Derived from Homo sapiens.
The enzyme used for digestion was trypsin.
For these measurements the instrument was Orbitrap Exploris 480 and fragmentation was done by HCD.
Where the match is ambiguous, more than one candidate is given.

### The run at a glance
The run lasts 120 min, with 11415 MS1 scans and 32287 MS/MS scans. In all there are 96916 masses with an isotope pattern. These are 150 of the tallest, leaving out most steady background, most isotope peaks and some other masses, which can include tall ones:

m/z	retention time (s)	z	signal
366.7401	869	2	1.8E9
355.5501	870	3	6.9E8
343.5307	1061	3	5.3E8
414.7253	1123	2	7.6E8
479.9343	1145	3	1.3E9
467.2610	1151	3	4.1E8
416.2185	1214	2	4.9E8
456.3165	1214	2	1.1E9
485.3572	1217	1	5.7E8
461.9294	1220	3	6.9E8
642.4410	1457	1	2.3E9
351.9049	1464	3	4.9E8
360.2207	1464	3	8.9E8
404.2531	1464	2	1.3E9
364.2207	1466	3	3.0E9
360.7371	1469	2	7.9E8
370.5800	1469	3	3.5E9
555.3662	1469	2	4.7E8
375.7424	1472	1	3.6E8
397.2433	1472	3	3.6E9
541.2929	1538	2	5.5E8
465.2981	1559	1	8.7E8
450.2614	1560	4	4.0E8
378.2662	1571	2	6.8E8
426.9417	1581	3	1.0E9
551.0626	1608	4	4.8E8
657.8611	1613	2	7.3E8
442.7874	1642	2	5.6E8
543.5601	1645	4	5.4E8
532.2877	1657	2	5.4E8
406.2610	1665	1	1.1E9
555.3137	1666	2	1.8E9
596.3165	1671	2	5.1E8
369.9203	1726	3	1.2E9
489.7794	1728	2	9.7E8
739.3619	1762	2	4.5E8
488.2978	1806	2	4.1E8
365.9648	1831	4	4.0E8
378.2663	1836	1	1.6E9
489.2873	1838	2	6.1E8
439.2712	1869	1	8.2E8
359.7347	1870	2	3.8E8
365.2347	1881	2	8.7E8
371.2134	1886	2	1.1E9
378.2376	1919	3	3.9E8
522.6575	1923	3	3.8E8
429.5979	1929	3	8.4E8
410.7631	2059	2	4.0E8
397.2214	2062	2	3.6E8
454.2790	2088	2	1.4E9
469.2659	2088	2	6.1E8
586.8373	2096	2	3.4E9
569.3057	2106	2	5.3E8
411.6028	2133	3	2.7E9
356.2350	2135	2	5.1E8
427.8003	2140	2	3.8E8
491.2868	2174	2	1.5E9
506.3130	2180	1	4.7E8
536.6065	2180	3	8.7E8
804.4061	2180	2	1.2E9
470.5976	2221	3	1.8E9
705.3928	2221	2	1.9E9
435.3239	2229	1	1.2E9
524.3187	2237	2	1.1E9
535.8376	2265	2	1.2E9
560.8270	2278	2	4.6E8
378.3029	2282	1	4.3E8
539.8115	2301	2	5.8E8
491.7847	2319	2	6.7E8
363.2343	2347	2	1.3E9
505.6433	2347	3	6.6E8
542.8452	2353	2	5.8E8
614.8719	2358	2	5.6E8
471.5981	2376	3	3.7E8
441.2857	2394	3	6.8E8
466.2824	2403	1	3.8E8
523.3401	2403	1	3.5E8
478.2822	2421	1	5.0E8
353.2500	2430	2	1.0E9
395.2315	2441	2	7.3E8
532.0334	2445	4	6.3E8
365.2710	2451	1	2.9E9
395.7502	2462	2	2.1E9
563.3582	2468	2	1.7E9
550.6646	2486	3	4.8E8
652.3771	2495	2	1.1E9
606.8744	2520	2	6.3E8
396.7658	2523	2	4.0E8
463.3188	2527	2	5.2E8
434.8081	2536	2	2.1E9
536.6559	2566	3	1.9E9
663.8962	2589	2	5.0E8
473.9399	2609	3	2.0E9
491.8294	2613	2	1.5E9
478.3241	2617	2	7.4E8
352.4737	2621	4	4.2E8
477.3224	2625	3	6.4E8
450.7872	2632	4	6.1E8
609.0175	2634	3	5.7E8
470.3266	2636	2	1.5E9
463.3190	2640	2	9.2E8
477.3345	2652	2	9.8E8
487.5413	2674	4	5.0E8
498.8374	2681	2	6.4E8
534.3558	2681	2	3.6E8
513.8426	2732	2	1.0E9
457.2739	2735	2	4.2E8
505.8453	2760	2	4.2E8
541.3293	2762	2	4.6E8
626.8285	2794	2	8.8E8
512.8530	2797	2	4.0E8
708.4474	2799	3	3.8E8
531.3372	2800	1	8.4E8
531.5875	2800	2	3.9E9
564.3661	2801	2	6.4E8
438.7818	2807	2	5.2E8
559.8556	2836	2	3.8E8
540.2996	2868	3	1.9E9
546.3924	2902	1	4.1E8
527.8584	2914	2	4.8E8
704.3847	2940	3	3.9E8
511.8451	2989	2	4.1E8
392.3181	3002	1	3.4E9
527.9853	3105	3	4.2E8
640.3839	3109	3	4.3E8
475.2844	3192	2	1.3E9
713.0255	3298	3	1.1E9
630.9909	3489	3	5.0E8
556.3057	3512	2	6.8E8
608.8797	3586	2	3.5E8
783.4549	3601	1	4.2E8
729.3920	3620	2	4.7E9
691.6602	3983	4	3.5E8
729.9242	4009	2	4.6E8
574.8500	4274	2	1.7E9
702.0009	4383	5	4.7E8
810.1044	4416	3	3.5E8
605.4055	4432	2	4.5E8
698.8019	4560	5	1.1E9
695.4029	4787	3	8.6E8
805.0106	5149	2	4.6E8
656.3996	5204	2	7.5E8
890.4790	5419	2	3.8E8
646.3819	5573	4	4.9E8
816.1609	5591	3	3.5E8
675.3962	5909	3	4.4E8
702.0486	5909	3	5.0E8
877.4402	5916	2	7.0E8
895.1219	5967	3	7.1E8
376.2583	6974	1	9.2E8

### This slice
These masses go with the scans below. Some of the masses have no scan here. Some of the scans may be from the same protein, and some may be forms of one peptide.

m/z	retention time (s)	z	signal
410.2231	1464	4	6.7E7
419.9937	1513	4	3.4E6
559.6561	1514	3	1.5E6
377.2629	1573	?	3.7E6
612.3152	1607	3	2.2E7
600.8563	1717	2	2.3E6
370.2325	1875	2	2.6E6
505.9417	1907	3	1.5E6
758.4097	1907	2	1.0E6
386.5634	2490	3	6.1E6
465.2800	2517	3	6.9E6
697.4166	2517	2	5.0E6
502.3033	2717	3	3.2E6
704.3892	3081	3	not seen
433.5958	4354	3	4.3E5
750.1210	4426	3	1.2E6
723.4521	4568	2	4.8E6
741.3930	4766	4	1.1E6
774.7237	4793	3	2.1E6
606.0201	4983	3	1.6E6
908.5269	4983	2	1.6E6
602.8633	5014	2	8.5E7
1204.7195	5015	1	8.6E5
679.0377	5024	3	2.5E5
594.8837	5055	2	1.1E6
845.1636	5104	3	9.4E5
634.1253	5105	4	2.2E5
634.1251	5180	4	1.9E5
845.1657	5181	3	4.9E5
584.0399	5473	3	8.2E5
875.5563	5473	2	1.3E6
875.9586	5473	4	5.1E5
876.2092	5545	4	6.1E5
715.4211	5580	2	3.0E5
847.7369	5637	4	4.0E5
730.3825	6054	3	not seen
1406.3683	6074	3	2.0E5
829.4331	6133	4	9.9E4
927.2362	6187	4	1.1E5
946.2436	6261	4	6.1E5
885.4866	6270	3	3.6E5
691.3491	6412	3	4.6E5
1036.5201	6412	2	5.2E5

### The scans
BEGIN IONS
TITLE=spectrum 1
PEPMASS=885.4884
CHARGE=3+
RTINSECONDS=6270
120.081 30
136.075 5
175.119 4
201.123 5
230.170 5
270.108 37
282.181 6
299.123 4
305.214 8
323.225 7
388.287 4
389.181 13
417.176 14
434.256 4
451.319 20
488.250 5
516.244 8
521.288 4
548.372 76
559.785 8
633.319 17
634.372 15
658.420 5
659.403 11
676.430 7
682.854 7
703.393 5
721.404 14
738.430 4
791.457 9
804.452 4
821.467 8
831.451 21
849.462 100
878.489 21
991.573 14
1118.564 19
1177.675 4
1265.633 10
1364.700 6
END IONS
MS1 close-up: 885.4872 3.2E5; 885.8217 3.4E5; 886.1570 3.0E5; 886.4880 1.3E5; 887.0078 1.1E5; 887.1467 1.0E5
Match: (+304.21)-ESLSQPGDFVLSVLSDQPK(+304.21) (confidence 99%)
Source protein: Tyrosine-protein phosphatase non-receptor type 6 (PTPN6, P29350)
Fragment annotation: 120.081 immonium F | 201.123 int SL | 270.108 int PGD | 305.214 cleaved tag | 417.176 int PGDF | 434.256 b1 | 451.319 y1 | 516.244 int PGDFV | 521.288 b2 | 548.372 y2 | 634.372 b3 | 658.420 y3-H2O | 659.403 y3-NH3 | 676.430 y3 | 703.393 b4-H2O | 721.404 b4 | 791.457 y4 | 821.467 a5 | 831.451 b5-H2O | 849.462 b5 | 878.489 y5 | 991.573 y6 | 1118.564 b8 | 1177.675 y8 | 1265.633 b9 | 1364.700 b10

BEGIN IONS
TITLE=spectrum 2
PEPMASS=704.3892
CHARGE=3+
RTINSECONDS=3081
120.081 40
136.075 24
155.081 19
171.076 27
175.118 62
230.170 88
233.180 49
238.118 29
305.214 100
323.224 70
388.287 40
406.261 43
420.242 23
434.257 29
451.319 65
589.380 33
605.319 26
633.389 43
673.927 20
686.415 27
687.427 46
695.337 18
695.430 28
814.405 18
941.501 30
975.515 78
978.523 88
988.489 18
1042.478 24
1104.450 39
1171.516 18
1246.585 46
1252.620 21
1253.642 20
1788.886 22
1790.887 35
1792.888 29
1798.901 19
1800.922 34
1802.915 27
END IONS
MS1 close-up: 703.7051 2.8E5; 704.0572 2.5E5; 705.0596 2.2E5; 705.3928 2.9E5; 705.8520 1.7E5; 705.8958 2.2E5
Match: (+304.21)-ETC(+57.02)FAEEGK(+304.21)K(+304.21) (confidence 98%)
Source protein: Albumin (ALB, P02768)
Fragment annotation: 120.081 immonium F | 305.214 cleaved tag | 406.261 a1 | 434.257 b1 | 451.319 y1 | 695.337 b3 | 1042.478 b6 | 1171.516 b7

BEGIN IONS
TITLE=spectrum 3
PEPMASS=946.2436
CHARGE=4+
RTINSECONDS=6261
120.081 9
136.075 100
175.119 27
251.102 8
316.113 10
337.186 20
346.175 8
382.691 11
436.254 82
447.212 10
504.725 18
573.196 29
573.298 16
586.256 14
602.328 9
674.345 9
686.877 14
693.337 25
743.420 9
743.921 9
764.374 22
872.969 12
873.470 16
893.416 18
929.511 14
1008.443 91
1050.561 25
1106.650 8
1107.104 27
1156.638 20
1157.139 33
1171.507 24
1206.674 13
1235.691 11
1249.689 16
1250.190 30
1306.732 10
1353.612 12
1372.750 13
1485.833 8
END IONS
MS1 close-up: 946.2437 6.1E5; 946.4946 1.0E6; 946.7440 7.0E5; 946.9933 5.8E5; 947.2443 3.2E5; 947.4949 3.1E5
Match: (+304.21)-MPC(+57.02)AEDYLSVVLNQLC(+57.02)VLHEK(+304.21)TPVSDR (confidence 99%)
Source protein: Albumin (ALB, P02768)
Fragment annotation: 136.075 immonium Y | 175.119 y1 | 316.113 int AED | 436.254 b1 | 573.196 int PC(+57.02)AED | 573.298 y5 | 674.345 y6 | 686.877 y9 2+ | 693.337 b3 | 743.420 y10 2+ | 743.921 y10 2+ isotope | 764.374 b4 | 872.969 y12 2+ | 873.470 y12 2+ isotope | 893.416 b5 | 929.511 y13 2+ | 1008.443 b6 | 1050.561 y15 2+ | 1106.650 y7 | 1107.104 y16 2+ | 1156.638 y17 2+ | 1157.139 y17 2+ isotope | 1171.507 b7 | 1235.691 y8 | 1249.689 y19 2+ | 1250.190 y19 2+ isotope | 1353.612 b9-H2O | 1372.750 y9 | 1485.833 y10

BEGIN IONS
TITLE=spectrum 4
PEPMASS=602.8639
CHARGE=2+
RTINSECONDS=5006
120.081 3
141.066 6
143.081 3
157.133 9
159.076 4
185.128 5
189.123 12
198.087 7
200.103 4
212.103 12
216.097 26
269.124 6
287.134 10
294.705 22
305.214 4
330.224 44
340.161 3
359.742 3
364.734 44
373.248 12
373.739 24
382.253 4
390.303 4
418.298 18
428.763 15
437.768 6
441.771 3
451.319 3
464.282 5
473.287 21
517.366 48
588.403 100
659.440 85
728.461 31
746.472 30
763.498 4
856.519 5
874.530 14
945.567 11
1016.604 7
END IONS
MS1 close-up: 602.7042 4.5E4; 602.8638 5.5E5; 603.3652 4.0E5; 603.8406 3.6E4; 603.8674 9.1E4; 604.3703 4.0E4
Match: (+304.21)-LVAASQAALG (confidence 99%)
Source protein: Albumin (ALB, P02768)
Fragment annotation: 141.066 int AS-H2O | 143.081 int AA | 157.133 int AL-CO | 159.076 int AS | 185.128 int AL | 189.123 y2 | 198.087 int SQ-H2O | 200.103 int QA | 216.097 int SQ | 269.124 int ASQ-H2O | 287.134 int ASQ | 305.214 cleaved tag | 390.303 a1 | 418.298 b1 | 517.366 b2 | 588.403 b3 | 659.440 b4 | 728.461 b5-H2O | 746.472 b5 | 856.519 b6-H2O | 874.530 b6 | 945.567 b7 | 1016.604 b8

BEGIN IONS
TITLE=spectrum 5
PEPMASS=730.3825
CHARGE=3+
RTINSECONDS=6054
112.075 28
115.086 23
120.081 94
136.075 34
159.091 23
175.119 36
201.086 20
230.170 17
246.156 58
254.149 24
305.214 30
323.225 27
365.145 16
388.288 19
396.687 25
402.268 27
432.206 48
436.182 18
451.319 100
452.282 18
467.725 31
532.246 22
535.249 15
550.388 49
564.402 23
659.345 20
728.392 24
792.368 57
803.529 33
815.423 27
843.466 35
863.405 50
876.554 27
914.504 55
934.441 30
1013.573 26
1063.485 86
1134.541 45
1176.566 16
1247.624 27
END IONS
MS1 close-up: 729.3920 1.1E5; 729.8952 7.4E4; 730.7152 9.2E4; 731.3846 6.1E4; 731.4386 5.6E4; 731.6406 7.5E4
Match: (+304.21)-NEEDAAELVALAQAVN(+0.98)AR (confidence 90%); (+304.21)-NEEDAAELVALAQ(+0.98)AVNAR (confidence 10%)
Source protein: Ubiquitin-like modifier-activating enzyme 1 (UBA1, P22314)
Fragment annotation, assuming the first: 175.119 y1 | 246.156 y2 | 305.214 cleaved tag | 659.345 y6 | 792.368 b4 | 843.466 y8 | 863.405 b5 | 914.504 y9 | 934.441 b6 | 1013.573 y10 | 1063.485 b7 | 1176.566 b8

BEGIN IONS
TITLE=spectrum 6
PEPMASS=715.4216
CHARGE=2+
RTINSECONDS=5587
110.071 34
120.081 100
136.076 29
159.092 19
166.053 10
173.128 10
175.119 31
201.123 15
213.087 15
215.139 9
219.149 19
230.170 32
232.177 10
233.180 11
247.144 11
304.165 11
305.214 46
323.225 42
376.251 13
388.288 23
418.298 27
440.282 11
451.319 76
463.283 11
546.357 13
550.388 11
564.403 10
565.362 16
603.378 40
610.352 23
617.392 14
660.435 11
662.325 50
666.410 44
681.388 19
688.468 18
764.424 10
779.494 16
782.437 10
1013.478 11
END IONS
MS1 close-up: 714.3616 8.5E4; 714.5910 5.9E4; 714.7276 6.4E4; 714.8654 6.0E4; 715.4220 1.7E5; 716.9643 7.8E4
Match: VFGFSLITNK(+304.21) (confidence 99%)
Source protein: Purine nucleoside phosphorylase (PNP, P00491)
Fragment annotation: 120.081 immonium F | 219.149 a2 | 247.144 b2 | 304.165 b3 | 305.214 cleaved tag | 451.319 y1 | 565.362 y2 | 666.410 y3 | 779.494 y4

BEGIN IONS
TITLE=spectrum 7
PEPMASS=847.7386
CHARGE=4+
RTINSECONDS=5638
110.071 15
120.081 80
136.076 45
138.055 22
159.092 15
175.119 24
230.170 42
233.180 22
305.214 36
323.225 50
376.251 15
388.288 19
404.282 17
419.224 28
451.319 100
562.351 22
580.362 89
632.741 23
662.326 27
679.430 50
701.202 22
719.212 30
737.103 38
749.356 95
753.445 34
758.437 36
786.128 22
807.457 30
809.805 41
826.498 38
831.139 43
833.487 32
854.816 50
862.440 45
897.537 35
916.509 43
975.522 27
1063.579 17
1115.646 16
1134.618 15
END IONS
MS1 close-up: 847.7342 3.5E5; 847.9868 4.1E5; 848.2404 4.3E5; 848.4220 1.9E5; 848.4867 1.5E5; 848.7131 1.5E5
Match: (+304.21)-ATK(+304.21)E(+14.02)QLK(+304.21)AVM(+15.99)DDFAAFVEK(+304.21) (confidence 30%); (+304.21)-ATK(+304.21)EQLK(+304.21)AVM(+15.99)D(+14.02)DFAAFVEK(+304.21) (confidence 25%); (+304.21)-ATK(+304.21)EQLK(+304.21)AVM(+15.99)DD(+14.02)FAAFVEK(+304.21) (confidence 25%)
Source protein: Albumin (ALB, P02768)
Fragment annotation, assuming the first: 120.081 immonium F | 305.214 cleaved tag | 376.251 b1 | 451.319 y1 | 562.351 y2-H2O | 580.362 y2 | 632.741 b9 3+ | 679.430 y3 | 758.437 b12 3+ | 807.457 b13 3+ | 826.498 y4 | 831.139 b14 3+ | 854.816 b15 3+ | 897.537 y5 | 1115.646 y7

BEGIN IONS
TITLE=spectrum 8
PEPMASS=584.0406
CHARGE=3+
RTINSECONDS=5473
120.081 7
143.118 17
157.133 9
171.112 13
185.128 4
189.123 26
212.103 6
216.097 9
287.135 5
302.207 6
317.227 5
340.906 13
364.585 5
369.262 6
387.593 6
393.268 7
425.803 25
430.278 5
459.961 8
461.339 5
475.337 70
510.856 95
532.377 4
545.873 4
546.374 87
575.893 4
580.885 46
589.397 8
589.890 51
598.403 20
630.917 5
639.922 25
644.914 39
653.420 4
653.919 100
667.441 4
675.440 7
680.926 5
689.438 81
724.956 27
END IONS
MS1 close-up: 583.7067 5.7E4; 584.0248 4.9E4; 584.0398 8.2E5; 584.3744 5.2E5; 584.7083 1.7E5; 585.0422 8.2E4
Match: (+304.21)-K(+304.21)LVAASQAALGL (confidence 99%)
Source protein: Albumin (ALB, P02768)
Fragment annotation: 157.133 int AL-CO | 171.112 y2-H2O | 185.128 int AL | 189.123 y2 | 216.097 int SQ | 287.135 int ASQ | 302.207 y3 | 369.262 b1 2+ | 425.803 b2 2+ | 475.337 b3 2+ | 510.856 b4 2+ | 546.374 b5 2+ | 580.885 b6-H2O 2+ | 589.890 b6 2+ | 644.914 b7-H2O 2+ | 653.919 b7 2+ | 680.926 b8-NH3 2+ | 689.438 b8 2+ | 724.956 b9 2+

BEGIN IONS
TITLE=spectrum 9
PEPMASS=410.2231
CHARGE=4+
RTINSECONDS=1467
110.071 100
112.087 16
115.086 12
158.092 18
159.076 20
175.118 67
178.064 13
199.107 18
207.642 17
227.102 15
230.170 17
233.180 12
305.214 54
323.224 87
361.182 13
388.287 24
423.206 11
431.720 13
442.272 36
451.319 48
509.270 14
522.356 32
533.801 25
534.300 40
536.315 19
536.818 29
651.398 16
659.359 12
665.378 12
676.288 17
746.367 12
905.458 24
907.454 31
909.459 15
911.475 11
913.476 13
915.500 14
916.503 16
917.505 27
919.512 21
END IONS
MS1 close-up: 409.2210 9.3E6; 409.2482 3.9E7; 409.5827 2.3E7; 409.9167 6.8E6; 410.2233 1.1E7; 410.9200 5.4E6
Match: C(+57.02)C(+57.02)K(+304.21)HPEAK(+304.21) (confidence 50%)
Source protein: Albumin (ALB, P02768), if the peptide is right
Fragment annotation: 110.071 immonium H | 305.214 cleaved tag | 451.319 y1 | 522.356 y2 | 651.398 y3

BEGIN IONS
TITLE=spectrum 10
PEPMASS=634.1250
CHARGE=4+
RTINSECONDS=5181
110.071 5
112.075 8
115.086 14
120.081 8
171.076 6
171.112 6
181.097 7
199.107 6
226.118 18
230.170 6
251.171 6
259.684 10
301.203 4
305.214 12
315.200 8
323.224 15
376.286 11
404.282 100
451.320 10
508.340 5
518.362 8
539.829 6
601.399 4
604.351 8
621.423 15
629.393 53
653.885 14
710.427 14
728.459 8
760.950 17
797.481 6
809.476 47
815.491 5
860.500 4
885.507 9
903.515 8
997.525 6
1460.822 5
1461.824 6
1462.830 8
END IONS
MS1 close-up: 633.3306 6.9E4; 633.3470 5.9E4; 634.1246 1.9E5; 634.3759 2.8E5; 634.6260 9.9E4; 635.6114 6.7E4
Match: (+304.21)-VPQVSTPTLVEVSRN(+0.98)LGK(+304.21) (confidence 98%)
Source protein: Albumin (ALB, P02768)
Fragment annotation: 171.112 int LG | 181.097 int TP-H2O | 199.107 int TP | 226.118 int PQ | 305.214 cleaved tag | 376.286 a1 | 404.282 b1 | 451.320 y1 | 508.340 y2 | 539.829 y7 2+ | 601.399 a3 | 604.351 y8 2+ | 621.423 y3 | 629.393 b3 | 653.885 y9 2+ | 710.427 y10 2+ | 728.459 b4 | 760.950 y11 2+ | 797.481 b5-H2O | 809.476 y12 2+ | 815.491 b5 | 903.515 y14 2+

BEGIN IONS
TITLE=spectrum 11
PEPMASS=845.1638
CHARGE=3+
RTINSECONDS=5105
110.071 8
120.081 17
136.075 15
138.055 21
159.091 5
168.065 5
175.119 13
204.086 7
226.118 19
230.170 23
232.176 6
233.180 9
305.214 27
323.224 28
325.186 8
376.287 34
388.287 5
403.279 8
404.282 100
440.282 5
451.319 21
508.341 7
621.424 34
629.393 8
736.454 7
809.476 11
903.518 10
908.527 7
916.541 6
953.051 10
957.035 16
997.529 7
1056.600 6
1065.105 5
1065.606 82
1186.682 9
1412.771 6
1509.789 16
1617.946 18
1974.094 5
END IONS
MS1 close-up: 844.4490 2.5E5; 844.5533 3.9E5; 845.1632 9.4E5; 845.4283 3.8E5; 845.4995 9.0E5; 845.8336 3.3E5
The same neutral mass as scan 10, in a different charge state. The peaks in common include scan 10's b1, b3, y1, y2, y3, y12 2+ and y14 2+.
Match: (+304.21)-VPQVSTPTLVEVSRN(+0.98)LGK(+304.21) (confidence 90%)
Source protein: Albumin (ALB, P02768)
Fragment annotation: 226.118 int PQ | 305.214 cleaved tag | 325.186 int PQV | 376.287 a1 | 404.282 b1 | 451.319 y1 | 508.341 y2 | 621.424 y3 | 629.393 b3 | 736.454 y4 | 809.476 y12 2+ | 903.518 y14 2+ | 916.541 b6 | 953.051 y15 2+ | 957.035 b15 2+ | 1056.600 y17-H2O 2+ | 1065.606 y17 2+ | 1617.946 y12

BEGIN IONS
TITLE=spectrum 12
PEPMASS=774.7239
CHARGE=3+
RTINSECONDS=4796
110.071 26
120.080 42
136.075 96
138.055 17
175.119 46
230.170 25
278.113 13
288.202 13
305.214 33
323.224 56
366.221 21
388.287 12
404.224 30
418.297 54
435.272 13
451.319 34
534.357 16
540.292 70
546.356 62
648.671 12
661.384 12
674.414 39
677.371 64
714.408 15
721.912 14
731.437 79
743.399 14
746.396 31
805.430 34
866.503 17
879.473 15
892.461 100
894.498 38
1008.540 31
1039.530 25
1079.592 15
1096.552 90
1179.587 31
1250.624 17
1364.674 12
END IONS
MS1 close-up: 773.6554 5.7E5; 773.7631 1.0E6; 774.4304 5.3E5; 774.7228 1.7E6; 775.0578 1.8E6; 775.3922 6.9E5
Match: (+304.21)-LQQGYNAM(+15.99)GFSQGGQFLR (confidence 99%)
Source protein: Palmitoyl-protein thioesterase 1 (PPT1, P50897)
Fragment annotation: 120.080 immonium F | 136.075 immonium Y | 175.119 y1 | 278.113 int YN | 288.202 y2 | 305.214 cleaved tag | 418.297 b1 | 435.272 y3 | 546.356 b2 | 674.414 b3 | 677.371 y6 | 714.408 b4-NH3 | 731.437 b4 | 805.430 y7 | 866.503 a5 | 892.461 y8 | 894.498 b5 | 1008.540 b6 | 1039.530 y9 | 1096.552 y10 | 1179.587 y11-CH4SO | 1250.624 y12-CH4SO | 1364.674 y13-CH4SO

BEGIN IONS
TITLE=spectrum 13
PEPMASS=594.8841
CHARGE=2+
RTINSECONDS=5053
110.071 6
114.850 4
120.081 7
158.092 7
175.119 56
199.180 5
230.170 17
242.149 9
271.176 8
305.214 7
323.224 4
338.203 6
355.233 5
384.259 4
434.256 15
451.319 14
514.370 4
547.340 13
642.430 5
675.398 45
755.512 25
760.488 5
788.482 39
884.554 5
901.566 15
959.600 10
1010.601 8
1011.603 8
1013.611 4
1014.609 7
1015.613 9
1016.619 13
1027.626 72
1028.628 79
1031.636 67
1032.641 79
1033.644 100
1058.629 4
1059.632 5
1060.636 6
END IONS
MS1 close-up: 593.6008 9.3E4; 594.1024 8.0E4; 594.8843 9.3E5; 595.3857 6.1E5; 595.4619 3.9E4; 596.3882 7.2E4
Match: (+304.21)-EIQILLR (confidence 95%)
Source protein: Mitogen-activated protein kinase 3 (MAPK3, P27361) (or a close relative)
Fragment annotation: 158.092 y1-NH3 | 175.119 y1 | 271.176 y2-NH3 | 305.214 cleaved tag | 355.233 int IQI | 384.259 y3-NH3 | 434.256 b1 | 514.370 y4 | 547.340 b2 | 642.430 y5 | 675.398 b3 | 755.512 y6 | 760.488 a4 | 788.482 b4 | 901.566 b5

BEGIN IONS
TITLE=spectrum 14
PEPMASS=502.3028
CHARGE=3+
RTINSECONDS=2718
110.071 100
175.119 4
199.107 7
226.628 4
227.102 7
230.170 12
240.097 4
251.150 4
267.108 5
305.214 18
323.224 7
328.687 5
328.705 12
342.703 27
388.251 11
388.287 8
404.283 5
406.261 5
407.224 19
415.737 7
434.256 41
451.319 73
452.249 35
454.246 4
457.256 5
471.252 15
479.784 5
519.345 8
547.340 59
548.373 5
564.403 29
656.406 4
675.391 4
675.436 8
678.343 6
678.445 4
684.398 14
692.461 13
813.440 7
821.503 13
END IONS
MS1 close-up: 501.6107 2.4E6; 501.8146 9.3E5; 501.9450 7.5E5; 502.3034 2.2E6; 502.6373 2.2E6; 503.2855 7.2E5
Match: (+304.21)-EIHEQLK(+304.21) (confidence 99%)
Source protein: 2'-5'-oligoadenylate synthase 2 (OAS2, P29728)
Fragment annotation: 110.071 immonium H | 251.150 int IH | 267.108 int HE | 305.214 cleaved tag | 342.703 b3 2+ | 406.261 a1 | 407.224 b4 2+ | 434.256 b1 | 451.319 y1 | 471.252 b5 2+ | 479.784 y5 2+ | 519.345 a2 | 547.340 b2 | 564.403 y2 | 656.406 a3 | 675.436 y3-NH3 | 684.398 b3 | 692.461 y3 | 813.440 b4 | 821.503 y4

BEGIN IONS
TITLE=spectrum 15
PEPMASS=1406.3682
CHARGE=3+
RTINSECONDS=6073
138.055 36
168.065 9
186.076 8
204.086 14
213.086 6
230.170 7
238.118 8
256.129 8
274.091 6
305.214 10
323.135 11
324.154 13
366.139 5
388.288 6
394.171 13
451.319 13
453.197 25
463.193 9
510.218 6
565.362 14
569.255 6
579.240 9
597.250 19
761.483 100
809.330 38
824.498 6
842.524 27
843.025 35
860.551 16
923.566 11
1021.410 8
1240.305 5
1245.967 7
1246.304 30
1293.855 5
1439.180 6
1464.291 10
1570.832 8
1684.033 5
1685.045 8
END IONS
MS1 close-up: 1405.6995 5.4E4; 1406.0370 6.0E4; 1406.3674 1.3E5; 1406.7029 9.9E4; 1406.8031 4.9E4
Match: no confident match

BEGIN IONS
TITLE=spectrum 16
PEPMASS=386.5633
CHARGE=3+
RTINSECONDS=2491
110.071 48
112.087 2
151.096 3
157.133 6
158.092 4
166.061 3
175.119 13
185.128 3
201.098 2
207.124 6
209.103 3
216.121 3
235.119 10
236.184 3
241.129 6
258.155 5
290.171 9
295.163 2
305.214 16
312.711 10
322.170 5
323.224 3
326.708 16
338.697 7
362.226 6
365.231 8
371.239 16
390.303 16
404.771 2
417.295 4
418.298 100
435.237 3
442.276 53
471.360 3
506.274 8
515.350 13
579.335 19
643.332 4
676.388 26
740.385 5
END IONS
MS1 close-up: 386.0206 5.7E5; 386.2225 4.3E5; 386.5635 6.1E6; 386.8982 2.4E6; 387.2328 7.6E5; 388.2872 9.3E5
Match: (+304.21)-LPHAIM(+15.99)R (confidence 98%)
Source protein: Actin, aortic smooth muscle (ACTA2, P62736) (or a close relative)
Fragment annotation: 110.071 immonium H | 112.087 immonium R-NH3 | 157.133 int AI-CO | 158.092 y1-NH3 | 175.119 y1 | 185.128 int AI | 207.124 int PH-CO | 209.103 int HA | 235.119 int PH | 258.155 y2-CH4SO | 290.171 y5-CH4SO 2+ | 305.214 cleaved tag | 322.170 y5 2+ | 326.708 b3 2+ | 362.226 b4 2+ | 365.231 precursor-CH4SO 3+ | 371.239 y3-CH4SO | 390.303 a1 | 418.298 b1 | 435.237 y3 | 442.276 y4-CH4SO | 506.274 y4 | 515.350 b2 | 579.335 y5-CH4SO | 643.332 y5 | 676.388 y6-CH4SO | 740.385 y6

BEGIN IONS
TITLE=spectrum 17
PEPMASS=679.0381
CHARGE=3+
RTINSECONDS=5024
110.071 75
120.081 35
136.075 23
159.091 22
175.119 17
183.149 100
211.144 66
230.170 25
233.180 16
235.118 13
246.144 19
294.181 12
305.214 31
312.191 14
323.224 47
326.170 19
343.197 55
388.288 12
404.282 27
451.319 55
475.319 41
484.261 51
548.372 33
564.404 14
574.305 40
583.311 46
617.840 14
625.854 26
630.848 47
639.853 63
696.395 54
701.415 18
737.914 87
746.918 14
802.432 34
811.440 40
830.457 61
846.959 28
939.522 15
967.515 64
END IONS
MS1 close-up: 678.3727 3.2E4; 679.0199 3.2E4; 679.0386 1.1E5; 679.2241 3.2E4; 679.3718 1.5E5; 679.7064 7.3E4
Match: (+304.21)-VAPEEHPTLLTEAPLN (confidence 99%)
Source protein: Actin, aortic smooth muscle (ACTA2, P62736) (or a close relative)
Fragment annotation: 110.071 immonium H | 183.149 int PL-CO | 211.144 int PL | 235.118 int HP | 246.144 y2 | 294.181 int PTL-H2O | 305.214 cleaved tag | 312.191 int PTL | 326.170 y3-NH3 | 343.197 y3 | 404.282 b1 | 475.319 b2 | 484.261 b6 2+ | 574.305 b8-H2O 2+ | 583.311 b8 2+ | 630.848 b9-H2O 2+ | 639.853 b9 2+ | 696.395 b10 2+ | 701.415 b4 | 737.914 b11-H2O 2+ | 746.918 b11 2+ | 802.432 b12-H2O 2+ | 811.440 b12 2+ | 830.457 b5 | 846.959 b13 2+ | 939.522 a6 | 967.515 b6

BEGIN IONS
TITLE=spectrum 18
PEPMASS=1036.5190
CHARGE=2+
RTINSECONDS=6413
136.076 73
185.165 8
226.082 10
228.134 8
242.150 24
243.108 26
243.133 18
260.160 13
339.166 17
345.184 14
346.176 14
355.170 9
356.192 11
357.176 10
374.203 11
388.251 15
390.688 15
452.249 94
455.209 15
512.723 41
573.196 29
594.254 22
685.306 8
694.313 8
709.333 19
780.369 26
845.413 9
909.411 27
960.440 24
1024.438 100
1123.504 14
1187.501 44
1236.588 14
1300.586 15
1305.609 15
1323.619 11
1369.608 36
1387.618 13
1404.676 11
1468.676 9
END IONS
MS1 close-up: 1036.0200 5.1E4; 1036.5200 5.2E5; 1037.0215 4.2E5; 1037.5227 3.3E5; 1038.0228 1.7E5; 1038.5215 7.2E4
Match: (+304.21)-M(+15.99)PC(+57.02)AEDYLSVVLNQL (confidence 99%)
Source protein: Albumin (ALB, P02768)
Fragment annotation: 136.076 immonium Y | 228.134 int LN | 242.150 y2-H2O | 243.108 int NQ | 243.133 y2-NH3 | 260.160 y2 | 356.192 y3-H2O | 357.176 y3-NH3 | 374.203 y3 | 452.249 b1 | 573.196 int PC(+57.02)AED | 709.333 b3 | 780.369 b4 | 845.413 b5-CH4SO | 909.411 b5 | 960.440 b6-CH4SO | 1024.438 b6 | 1123.504 b7-CH4SO | 1187.501 b7 | 1236.588 b8-CH4SO | 1300.586 b8 | 1323.619 b9-CH4SO | 1369.608 b9-H2O | 1387.618 b9 | 1468.676 b10-H2O

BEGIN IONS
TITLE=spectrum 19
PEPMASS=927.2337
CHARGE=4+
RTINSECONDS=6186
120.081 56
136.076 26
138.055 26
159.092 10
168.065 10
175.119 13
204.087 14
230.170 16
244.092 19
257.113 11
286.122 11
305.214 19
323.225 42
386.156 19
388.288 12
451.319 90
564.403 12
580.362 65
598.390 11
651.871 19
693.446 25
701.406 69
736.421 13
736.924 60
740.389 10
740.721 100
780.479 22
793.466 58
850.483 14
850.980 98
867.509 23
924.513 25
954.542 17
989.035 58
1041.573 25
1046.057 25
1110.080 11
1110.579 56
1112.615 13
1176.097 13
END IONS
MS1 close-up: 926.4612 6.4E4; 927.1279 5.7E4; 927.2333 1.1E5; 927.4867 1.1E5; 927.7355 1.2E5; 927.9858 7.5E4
Match: (+304.21)-EK(+304.21)LC(+57.02)YVALDFENEMATAASSSSLEK(+304.21) (confidence 98%)
Source protein: Actin, aortic smooth muscle (ACTA2, P62736) (or a close relative)
Fragment annotation: 120.081 immonium F | 136.076 immonium Y | 244.092 int EN | 305.214 cleaved tag | 451.319 y1 | 580.362 y2 | 651.871 b5 2+ | 693.446 y3 | 701.406 b6 2+ | 736.924 b7 2+ | 780.479 y4 | 793.466 b8 2+ | 850.483 y5-NH3 | 850.980 b9 2+ | 867.509 y5 | 924.513 b10 2+ | 954.542 y6 | 989.035 b11 2+ | 1041.573 y7 | 1046.057 b12 2+ | 1110.579 b13 2+ | 1112.615 y8 | 1176.097 b14 2+

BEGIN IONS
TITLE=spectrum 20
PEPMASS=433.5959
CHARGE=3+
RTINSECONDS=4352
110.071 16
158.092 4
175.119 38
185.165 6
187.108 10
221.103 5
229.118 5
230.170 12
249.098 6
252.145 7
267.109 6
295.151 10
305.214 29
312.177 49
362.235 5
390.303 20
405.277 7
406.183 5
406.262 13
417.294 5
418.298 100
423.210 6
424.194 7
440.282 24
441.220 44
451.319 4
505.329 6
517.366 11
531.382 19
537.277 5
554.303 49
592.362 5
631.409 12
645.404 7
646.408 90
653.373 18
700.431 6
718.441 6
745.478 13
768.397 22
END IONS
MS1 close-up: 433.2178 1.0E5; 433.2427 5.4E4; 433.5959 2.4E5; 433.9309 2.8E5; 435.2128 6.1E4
Match: (+304.21)-LIDVIEHR (confidence 99%)
Source protein: Golgi-associated kinase 1B (GASK1B, Q6UWH4)
Fragment annotation: 110.071 immonium H | 158.092 y1-NH3 | 175.119 y1 | 229.118 int ID | 249.098 int EH-H2O | 267.109 int EH | 295.151 y2-NH3 | 305.214 cleaved tag | 312.177 y2 | 390.303 a1 | 418.298 b1 | 423.210 y3-H2O | 424.194 y3-NH3 | 441.220 y3 | 531.382 b2 | 537.277 y4-NH3 | 554.303 y4 | 646.408 b3 | 653.373 y5 | 745.478 b4 | 768.397 y6

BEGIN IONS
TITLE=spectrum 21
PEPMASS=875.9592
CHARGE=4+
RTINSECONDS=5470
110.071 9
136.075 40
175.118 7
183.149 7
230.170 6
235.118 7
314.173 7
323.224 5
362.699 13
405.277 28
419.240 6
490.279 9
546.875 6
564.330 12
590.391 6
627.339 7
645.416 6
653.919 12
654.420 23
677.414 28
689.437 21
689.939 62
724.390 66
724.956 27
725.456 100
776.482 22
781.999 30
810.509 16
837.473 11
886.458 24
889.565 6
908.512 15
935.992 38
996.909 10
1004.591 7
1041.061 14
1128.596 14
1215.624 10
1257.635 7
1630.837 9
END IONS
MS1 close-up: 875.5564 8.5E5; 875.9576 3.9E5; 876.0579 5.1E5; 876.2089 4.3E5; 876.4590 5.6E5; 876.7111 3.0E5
Match: (+304.21)-TTGIVLDSGDGVTHNVPIYEGYALPHAIMR (confidence 99%)
Source protein: Actin, aortic smooth muscle (ACTA2, P62736) (or a close relative)
Fragment annotation: 110.071 immonium H | 136.075 immonium Y | 175.118 y1 | 235.118 int PH | 314.173 y5 2+ | 362.699 y6 2+ | 419.240 y3 | 490.279 y4 | 564.330 b3 | 627.339 y5 | 677.414 b4 | 724.390 y6 | 776.482 b5 | 837.473 y7 | 886.458 b15 2+ | 889.565 b6 | 908.512 y8 | 935.992 b16 2+ | 1004.591 b7 | 1041.061 b18 2+ | 1128.596 y10 | 1215.624 b21 2+ | 1257.635 y11 | 1630.837 y14

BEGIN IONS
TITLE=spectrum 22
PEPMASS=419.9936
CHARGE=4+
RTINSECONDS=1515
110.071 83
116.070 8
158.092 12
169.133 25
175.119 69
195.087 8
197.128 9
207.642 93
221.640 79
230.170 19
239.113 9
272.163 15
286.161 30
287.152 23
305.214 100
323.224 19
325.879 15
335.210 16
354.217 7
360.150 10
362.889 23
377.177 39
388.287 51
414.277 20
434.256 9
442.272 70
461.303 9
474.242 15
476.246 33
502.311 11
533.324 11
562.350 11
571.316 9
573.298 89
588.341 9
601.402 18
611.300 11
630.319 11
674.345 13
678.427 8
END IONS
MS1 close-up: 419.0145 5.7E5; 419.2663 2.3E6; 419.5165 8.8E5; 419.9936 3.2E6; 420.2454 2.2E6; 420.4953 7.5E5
Relative to scan 3, this peptide measures about 2105.00 Da lighter. Recurring here: that scan's y1, y5 and y6.
Match: (+304.21)-HEK(+304.21)TPVSDR (confidence 99%)
Source protein: Albumin (ALB, P02768)
Fragment annotation: 110.071 immonium H | 158.092 y1-NH3 | 169.133 int PV-CO | 175.119 y1 | 197.128 int PV | 221.640 b1 2+ | 286.161 b2 2+ | 287.152 y5 2+ | 305.214 cleaved tag | 335.210 b3 3+ | 360.150 y3-NH3 | 377.177 y3 | 414.277 a1 | 442.272 b1 | 476.246 y4 | 502.311 b3 2+ | 562.350 int EK(+304.21) | 571.316 b2 | 573.298 y5 | 674.345 y6

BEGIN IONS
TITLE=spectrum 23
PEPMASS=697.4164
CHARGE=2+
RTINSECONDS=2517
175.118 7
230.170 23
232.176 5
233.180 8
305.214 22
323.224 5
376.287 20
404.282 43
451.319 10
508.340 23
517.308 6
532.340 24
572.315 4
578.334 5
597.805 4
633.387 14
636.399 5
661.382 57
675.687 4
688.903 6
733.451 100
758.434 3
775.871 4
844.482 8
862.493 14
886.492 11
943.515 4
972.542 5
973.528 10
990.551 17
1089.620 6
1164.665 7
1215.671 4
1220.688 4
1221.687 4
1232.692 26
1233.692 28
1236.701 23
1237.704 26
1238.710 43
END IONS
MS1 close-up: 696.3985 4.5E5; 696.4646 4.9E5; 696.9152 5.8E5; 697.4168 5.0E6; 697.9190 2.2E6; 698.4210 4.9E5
Match: (+304.21)-VQEPQGK(+304.21) (confidence 99%)
Source protein: Vitamin K epoxide reductase complex subunit 1 (VKORC1, Q9BQB6)
Fragment annotation: 305.214 cleaved tag | 376.287 a1 | 404.282 b1 | 451.319 y1 | 508.340 y2 | 532.340 b2 | 633.387 a3 | 636.399 y3 | 661.382 b3 | 688.903 precursor-NH3 2+ | 733.451 y4 | 758.434 b4 | 844.482 y5-H2O | 862.493 y5 | 886.492 b5 | 943.515 b6 | 972.542 y6-H2O | 973.528 y6-NH3 | 990.551 y6

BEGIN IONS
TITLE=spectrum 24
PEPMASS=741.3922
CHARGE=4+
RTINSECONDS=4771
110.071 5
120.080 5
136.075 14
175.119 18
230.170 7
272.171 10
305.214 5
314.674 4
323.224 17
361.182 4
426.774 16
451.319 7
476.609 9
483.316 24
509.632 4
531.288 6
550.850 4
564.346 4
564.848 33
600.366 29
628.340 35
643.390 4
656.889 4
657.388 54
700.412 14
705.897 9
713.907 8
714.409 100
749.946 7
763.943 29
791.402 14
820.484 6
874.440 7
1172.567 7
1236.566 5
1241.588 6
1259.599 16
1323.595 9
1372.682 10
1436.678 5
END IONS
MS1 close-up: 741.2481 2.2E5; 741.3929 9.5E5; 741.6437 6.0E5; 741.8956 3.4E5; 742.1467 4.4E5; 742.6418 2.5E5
Match: (+304.21)-K(+304.21)DLYANNVLSGGT(-18.01)TM(+15.99)YPGIADR (confidence 40%); (+304.21)-K(+304.21)DLYANNVLSGGTT(-18.01)M(+15.99)YPGIADR (confidence 40%)
Source protein: Actin, aortic smooth muscle (ACTA2, P62736) (or a close relative)
Fragment annotation, assuming the first: 136.075 immonium Y | 175.119 y1 | 305.214 cleaved tag | 314.674 y6 2+ | 361.182 y3 | 426.774 b2 2+ | 483.316 b3 2+ | 531.288 y5 | 564.848 b4 2+ | 600.366 b5 2+ | 628.340 y6 | 657.388 b6 2+ | 705.897 b7-NH3 2+ | 714.409 b7 2+ | 763.943 b8 2+ | 791.402 y7 | 820.484 b9 2+ | 874.440 y8-CH4SO | 1172.567 y12-CH4SO | 1236.566 y12 | 1259.599 y13-CH4SO | 1323.595 y13 | 1372.682 y14-CH4SO | 1436.678 y14

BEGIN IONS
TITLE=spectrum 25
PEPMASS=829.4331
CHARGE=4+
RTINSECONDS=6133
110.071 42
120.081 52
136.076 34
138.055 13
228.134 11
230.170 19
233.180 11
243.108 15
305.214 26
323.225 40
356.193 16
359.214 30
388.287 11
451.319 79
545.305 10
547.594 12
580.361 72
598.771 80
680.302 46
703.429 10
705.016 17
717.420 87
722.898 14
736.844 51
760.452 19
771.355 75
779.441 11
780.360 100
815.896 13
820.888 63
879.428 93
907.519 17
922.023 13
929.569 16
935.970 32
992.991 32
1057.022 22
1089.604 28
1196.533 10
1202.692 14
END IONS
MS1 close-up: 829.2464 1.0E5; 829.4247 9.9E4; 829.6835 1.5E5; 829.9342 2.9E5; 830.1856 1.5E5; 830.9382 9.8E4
Match: (+304.21)-RM(+31.99)PC(+57.02)AEDYLSVVLNQLC(+57.02)VLHEK(+304.21) (confidence 80%)
Source protein: Albumin (ALB, P02768), if the peptide is right
Fragment annotation: 110.071 immonium H | 136.076 immonium Y | 228.134 int LN | 243.108 int NQ | 305.214 cleaved tag | 356.193 int LNQ | 359.214 y3 2+ | 451.319 y1 | 545.305 y6 2+ | 580.361 y2 | 598.771 b7 2+ | 680.302 b8 2+ | 717.420 y3 | 722.898 y9 2+ | 736.844 b9 2+ | 771.355 b10-H2O 2+ | 779.441 y10 2+ | 780.360 b10 2+ | 820.888 b11-H2O 2+ | 879.428 b12 2+ | 922.023 y13 2+ | 929.569 y5 | 935.970 b13 2+ | 992.991 b14 2+ | 1057.022 b15 2+ | 1089.604 y6 | 1196.533 b7 | 1202.692 y7

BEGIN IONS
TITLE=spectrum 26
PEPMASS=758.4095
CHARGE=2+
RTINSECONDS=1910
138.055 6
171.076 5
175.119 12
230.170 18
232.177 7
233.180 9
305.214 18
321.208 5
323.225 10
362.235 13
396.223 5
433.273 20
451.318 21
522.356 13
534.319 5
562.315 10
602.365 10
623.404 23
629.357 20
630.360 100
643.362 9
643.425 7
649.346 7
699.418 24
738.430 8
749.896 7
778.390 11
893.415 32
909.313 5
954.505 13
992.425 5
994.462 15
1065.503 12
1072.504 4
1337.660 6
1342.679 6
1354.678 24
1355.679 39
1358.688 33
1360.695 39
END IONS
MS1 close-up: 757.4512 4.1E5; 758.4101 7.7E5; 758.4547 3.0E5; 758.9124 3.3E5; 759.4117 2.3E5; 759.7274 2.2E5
Match: (+304.21)-QESEDTAK(+304.21) (confidence 99%)
Source protein: Tyrosine-protein phosphatase non-receptor type 6 (PTPN6, P29350)
Fragment annotation: 305.214 cleaved tag | 433.273 b1 | 451.318 y1 | 522.356 y2 | 534.319 a2 | 562.315 b2 | 623.404 y3 | 649.346 b3 | 738.430 y4 | 749.896 precursor-NH3 2+ | 778.390 b4 | 893.415 b5 | 954.505 y6 | 994.462 b6 | 1065.503 b7

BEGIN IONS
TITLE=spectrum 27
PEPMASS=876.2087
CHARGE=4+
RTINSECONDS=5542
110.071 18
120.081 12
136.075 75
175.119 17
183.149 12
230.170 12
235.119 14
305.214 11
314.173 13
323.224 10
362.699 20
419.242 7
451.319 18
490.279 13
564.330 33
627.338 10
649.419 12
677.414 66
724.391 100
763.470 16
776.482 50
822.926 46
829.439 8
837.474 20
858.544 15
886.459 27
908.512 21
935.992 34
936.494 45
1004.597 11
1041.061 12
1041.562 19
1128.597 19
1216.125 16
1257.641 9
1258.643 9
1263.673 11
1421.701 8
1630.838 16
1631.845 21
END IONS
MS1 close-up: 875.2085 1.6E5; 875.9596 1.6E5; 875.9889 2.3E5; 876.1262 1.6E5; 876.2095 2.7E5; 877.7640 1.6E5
Match: (+304.21)-TTGIVLDSGDGVTHNVPIYEGYALPHAIMR via the M+1 peak (confidence 90%)
Source protein: Actin, aortic smooth muscle (ACTA2, P62736) (or a close relative)
Fragment annotation: 110.071 immonium H | 136.075 immonium Y | 175.119 y1 | 235.119 int PH | 305.214 cleaved tag | 314.173 y5 2+ | 362.699 y6 2+ | 419.242 y3 | 490.279 y4 | 564.330 b3 | 627.338 y5 | 649.419 a4 | 677.414 b4 | 724.391 y6 | 776.482 b5 | 829.439 b14 2+ | 837.474 y7 | 886.459 b15 2+ | 908.512 y8 | 935.992 b16 2+ | 936.494 b16 2+ isotope | 1004.597 b7 | 1041.061 b18 2+ | 1041.562 b18 2+ isotope | 1128.597 y10 | 1257.641 y11 | 1258.643 y11 isotope | 1263.673 b10 | 1630.838 y14 | 1631.845 y14 isotope

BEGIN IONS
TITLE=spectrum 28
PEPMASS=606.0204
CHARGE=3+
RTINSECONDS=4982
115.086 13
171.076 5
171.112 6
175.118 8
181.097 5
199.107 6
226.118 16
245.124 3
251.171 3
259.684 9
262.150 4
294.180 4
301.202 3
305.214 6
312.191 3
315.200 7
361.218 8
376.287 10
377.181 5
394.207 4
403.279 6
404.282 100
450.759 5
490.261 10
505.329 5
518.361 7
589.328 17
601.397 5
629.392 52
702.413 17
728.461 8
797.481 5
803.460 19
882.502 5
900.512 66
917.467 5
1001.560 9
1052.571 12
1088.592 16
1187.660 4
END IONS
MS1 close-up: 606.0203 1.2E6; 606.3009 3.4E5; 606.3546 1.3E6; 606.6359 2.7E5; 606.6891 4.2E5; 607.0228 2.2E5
Compared with scan 11, the neutral mass is about 717.43 Da lighter. Recurring here: that scan's b1 and b3. Moved by the same mass, divided by the ion's charge: that scan's y12 to 900.512 (y8 here), y12 2+ to 450.759 (y8 2+ here).
Match: (+304.21)-VPQVSTPTLVEVSR (confidence 99%)
Source protein: Albumin (ALB, P02768)
Fragment annotation: 171.112 int TP-CO | 175.118 y1 | 181.097 int TP-H2O | 199.107 int TP | 226.118 int PQ | 245.124 y2-NH3 | 262.150 y2 | 294.180 int PTL-H2O | 305.214 cleaved tag | 312.191 int PTL | 361.218 y3 | 376.287 a1 | 404.282 b1 | 450.759 y8 2+ | 490.261 y4 | 589.328 y5 | 601.397 a3 | 629.392 b3 | 702.413 y6 | 728.461 b4 | 797.481 b5-H2O | 803.460 y7 | 882.502 y8-H2O | 900.512 y8 | 1001.560 y9 | 1088.592 y10 | 1187.660 y11

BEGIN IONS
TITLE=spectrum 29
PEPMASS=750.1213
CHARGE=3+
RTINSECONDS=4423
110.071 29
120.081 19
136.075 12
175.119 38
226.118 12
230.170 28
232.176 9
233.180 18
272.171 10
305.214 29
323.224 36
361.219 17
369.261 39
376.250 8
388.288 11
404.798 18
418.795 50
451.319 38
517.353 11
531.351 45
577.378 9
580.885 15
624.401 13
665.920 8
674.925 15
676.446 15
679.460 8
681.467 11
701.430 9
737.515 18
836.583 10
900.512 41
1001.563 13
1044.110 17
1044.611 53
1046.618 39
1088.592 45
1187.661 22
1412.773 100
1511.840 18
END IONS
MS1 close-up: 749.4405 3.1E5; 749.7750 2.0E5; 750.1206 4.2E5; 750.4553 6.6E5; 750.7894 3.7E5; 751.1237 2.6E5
Relative to scan 28, this peptide measures about 432.30 Da heavier. The peaks in common include scan 28's y1, y3, y8, y9, y10 and y11. Shifted by that mass: that scan's b1 to 836.583 (b2 here).
Match: (+304.21)-K(+304.21)VPQVSTPTLVEVSR (confidence 99%)
Source protein: Albumin (ALB, P02768)
Fragment annotation: 175.119 y1 | 226.118 int PQ | 305.214 cleaved tag | 361.219 y3 | 369.261 b1 2+ | 418.795 b2 2+ | 531.351 b4 2+ | 580.885 b5 2+ | 624.401 b6 2+ | 665.920 b7-H2O 2+ | 674.925 b7 2+ | 737.515 b1 | 836.583 b2 | 900.512 y8 | 1001.563 y9 | 1088.592 y10 | 1187.661 y11 | 1412.773 y13 | 1511.840 y14

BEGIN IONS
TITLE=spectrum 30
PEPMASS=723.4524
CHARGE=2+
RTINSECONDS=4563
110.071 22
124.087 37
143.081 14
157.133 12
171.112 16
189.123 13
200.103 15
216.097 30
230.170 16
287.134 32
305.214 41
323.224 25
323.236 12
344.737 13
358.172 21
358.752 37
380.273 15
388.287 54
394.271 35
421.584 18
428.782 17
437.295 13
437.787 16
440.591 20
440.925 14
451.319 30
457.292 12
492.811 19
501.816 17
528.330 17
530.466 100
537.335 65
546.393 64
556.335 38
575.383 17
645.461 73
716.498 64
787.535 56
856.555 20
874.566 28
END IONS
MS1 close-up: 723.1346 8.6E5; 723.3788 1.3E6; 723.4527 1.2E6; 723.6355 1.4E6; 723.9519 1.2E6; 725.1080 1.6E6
Relative to scan 8, the neutral mass is about 304.21 Da lighter. Shared peaks include scan 8's y2. Moved by the same mass, divided by the ion's charge: scan 8's b6 2+ to 437.787, b7 2+ to 501.816, b8 2+ to 537.335.
Match: K(+304.21)LVAASQAALGL (confidence 90%); (+304.21)-KLVAASQAALGL (confidence 5%)
Source protein: Albumin (ALB, P02768)
Fragment annotation, assuming the first: 171.112 y2-H2O | 189.123 y2 | 287.134 int ASQ | 305.214 cleaved tag | 358.172 int AASQ | 428.782 b6-H2O 2+ | 437.787 b6 2+ | 492.811 b7-H2O 2+ | 501.816 b7 2+ | 528.330 b8-H2O 2+ | 537.335 b8 2+ | 546.393 b2 | 645.461 b3 | 716.498 b4 | 787.535 b5 | 856.555 b6-H2O | 874.566 b6

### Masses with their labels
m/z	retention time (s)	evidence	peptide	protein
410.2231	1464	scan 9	C(+57.02)C(+57.02)K(+304.21)HPEAK(+304.21) (uncertain)	ALB, if the peptide is right
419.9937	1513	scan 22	(+304.21)-HEK(+304.21)TPVSDR	ALB
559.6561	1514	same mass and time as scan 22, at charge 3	(+304.21)-HEK(+304.21)TPVSDR	ALB
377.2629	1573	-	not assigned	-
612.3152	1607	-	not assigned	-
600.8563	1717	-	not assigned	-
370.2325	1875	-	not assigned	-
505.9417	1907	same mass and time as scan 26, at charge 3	(+304.21)-QESEDTAK(+304.21)	PTPN6
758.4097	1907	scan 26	(+304.21)-QESEDTAK(+304.21)	PTPN6
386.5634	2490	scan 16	(+304.21)-LPHAIM(+15.99)R	ACTA2 (or a close relative)
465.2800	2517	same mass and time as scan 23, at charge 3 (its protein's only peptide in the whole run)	(+304.21)-VQEPQGK(+304.21)	VKORC1 (rests on one peptide)
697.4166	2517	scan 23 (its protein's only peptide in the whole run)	(+304.21)-VQEPQGK(+304.21)	VKORC1 (rests on one peptide)
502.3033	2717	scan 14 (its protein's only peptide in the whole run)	(+304.21)-EIHEQLK(+304.21)	OAS2 (rests on one peptide)
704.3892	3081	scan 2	(+304.21)-ETC(+57.02)FAEEGK(+304.21)K(+304.21)	ALB
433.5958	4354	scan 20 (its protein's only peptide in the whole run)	(+304.21)-LIDVIEHR	GASK1B (rests on one peptide)
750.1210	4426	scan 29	(+304.21)-K(+304.21)VPQVSTPTLVEVSR	ALB
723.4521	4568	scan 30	K(+304.21)LVAASQAALGL (site uncertain)	ALB
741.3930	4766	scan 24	(+304.21)-K(+304.21)DLYANNVLSGGT(-18.01)TM(+15.99)YPGIADR (site uncertain)	ACTA2 (or a close relative)
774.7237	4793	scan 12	(+304.21)-LQQGYNAM(+15.99)GFSQGGQFLR	PPT1
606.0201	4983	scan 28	(+304.21)-VPQVSTPTLVEVSR	ALB
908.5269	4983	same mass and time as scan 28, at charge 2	(+304.21)-VPQVSTPTLVEVSR	ALB
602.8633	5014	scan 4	(+304.21)-LVAASQAALG	ALB
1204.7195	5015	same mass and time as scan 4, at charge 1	(+304.21)-LVAASQAALG	ALB
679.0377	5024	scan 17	(+304.21)-VAPEEHPTLLTEAPLN	ACTA2 (or a close relative)
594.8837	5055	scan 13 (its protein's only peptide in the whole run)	(+304.21)-EIQILLR	MAPK3 (or a close relative) (rests on one peptide)
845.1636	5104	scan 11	(+304.21)-VPQVSTPTLVEVSRN(+0.98)LGK(+304.21)	ALB
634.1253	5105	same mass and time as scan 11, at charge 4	(+304.21)-VPQVSTPTLVEVSRN(+0.98)LGK(+304.21)	ALB
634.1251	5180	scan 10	(+304.21)-VPQVSTPTLVEVSRN(+0.98)LGK(+304.21)	ALB
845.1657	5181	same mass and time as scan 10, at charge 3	(+304.21)-VPQVSTPTLVEVSRN(+0.98)LGK(+304.21)	ALB
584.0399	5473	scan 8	(+304.21)-K(+304.21)LVAASQAALGL	ALB
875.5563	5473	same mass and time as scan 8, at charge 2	(+304.21)-K(+304.21)LVAASQAALGL	ALB
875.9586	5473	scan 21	(+304.21)-TTGIVLDSGDGVTHNVPIYEGYALPHAIMR	ACTA2 (or a close relative)
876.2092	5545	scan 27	(+304.21)-TTGIVLDSGDGVTHNVPIYEGYALPHAIMR via the M+1 peak	ACTA2 (or a close relative)
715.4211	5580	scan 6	VFGFSLITNK(+304.21)	PNP
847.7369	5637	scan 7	(+304.21)-ATK(+304.21)E(+14.02)QLK(+304.21)AVM(+15.99)DDFAAFVEK(+304.21) (site uncertain)	ALB
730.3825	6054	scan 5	(+304.21)-NEEDAAELVALAQAVN(+0.98)AR (site uncertain)	UBA1
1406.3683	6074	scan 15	not assigned	-
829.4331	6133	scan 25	(+304.21)-RM(+31.99)PC(+57.02)AEDYLSVVLNQLC(+57.02)VLHEK(+304.21) (uncertain)	ALB, if the peptide is right
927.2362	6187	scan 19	(+304.21)-EK(+304.21)LC(+57.02)YVALDFENEMATAASSSSLEK(+304.21)	ACTA2 (or a close relative)
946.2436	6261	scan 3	(+304.21)-MPC(+57.02)AEDYLSVVLNQLC(+57.02)VLHEK(+304.21)TPVSDR	ALB
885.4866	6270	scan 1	(+304.21)-ESLSQPGDFVLSVLSDQPK(+304.21)	PTPN6
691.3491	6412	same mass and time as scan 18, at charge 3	(+304.21)-M(+15.99)PC(+57.02)AEDYLSVVLNQL	ALB
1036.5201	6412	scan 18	(+304.21)-M(+15.99)PC(+57.02)AEDYLSVVLNQL	ALB

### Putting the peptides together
- Scans 1 and 26: 2 peptides of Tyrosine-protein phosphatase non-receptor type 6 (PTPN6, P29350). These scans cover residues 137-155 and 234-241 of its 595 residues.
- Scans 2, 3, 4, 7, 8, 10, 11, 18, 22, 28, 29 and 30: 10 peptides of Albumin (ALB, P02768). These scans cover residues 438-456, 470-496, 563-581 and 589-609 of its 609 residues. Scans 9 and 25 may belong here too.
- Scans 16, 17, 19, 21, 24 and 27: 5 peptides of Actin, aortic smooth muscle (ACTA2, P62736). These scans cover residues 98-113, 150-179, 216-240 and 293-314 of its 377 residues. Each could also come from a close relative.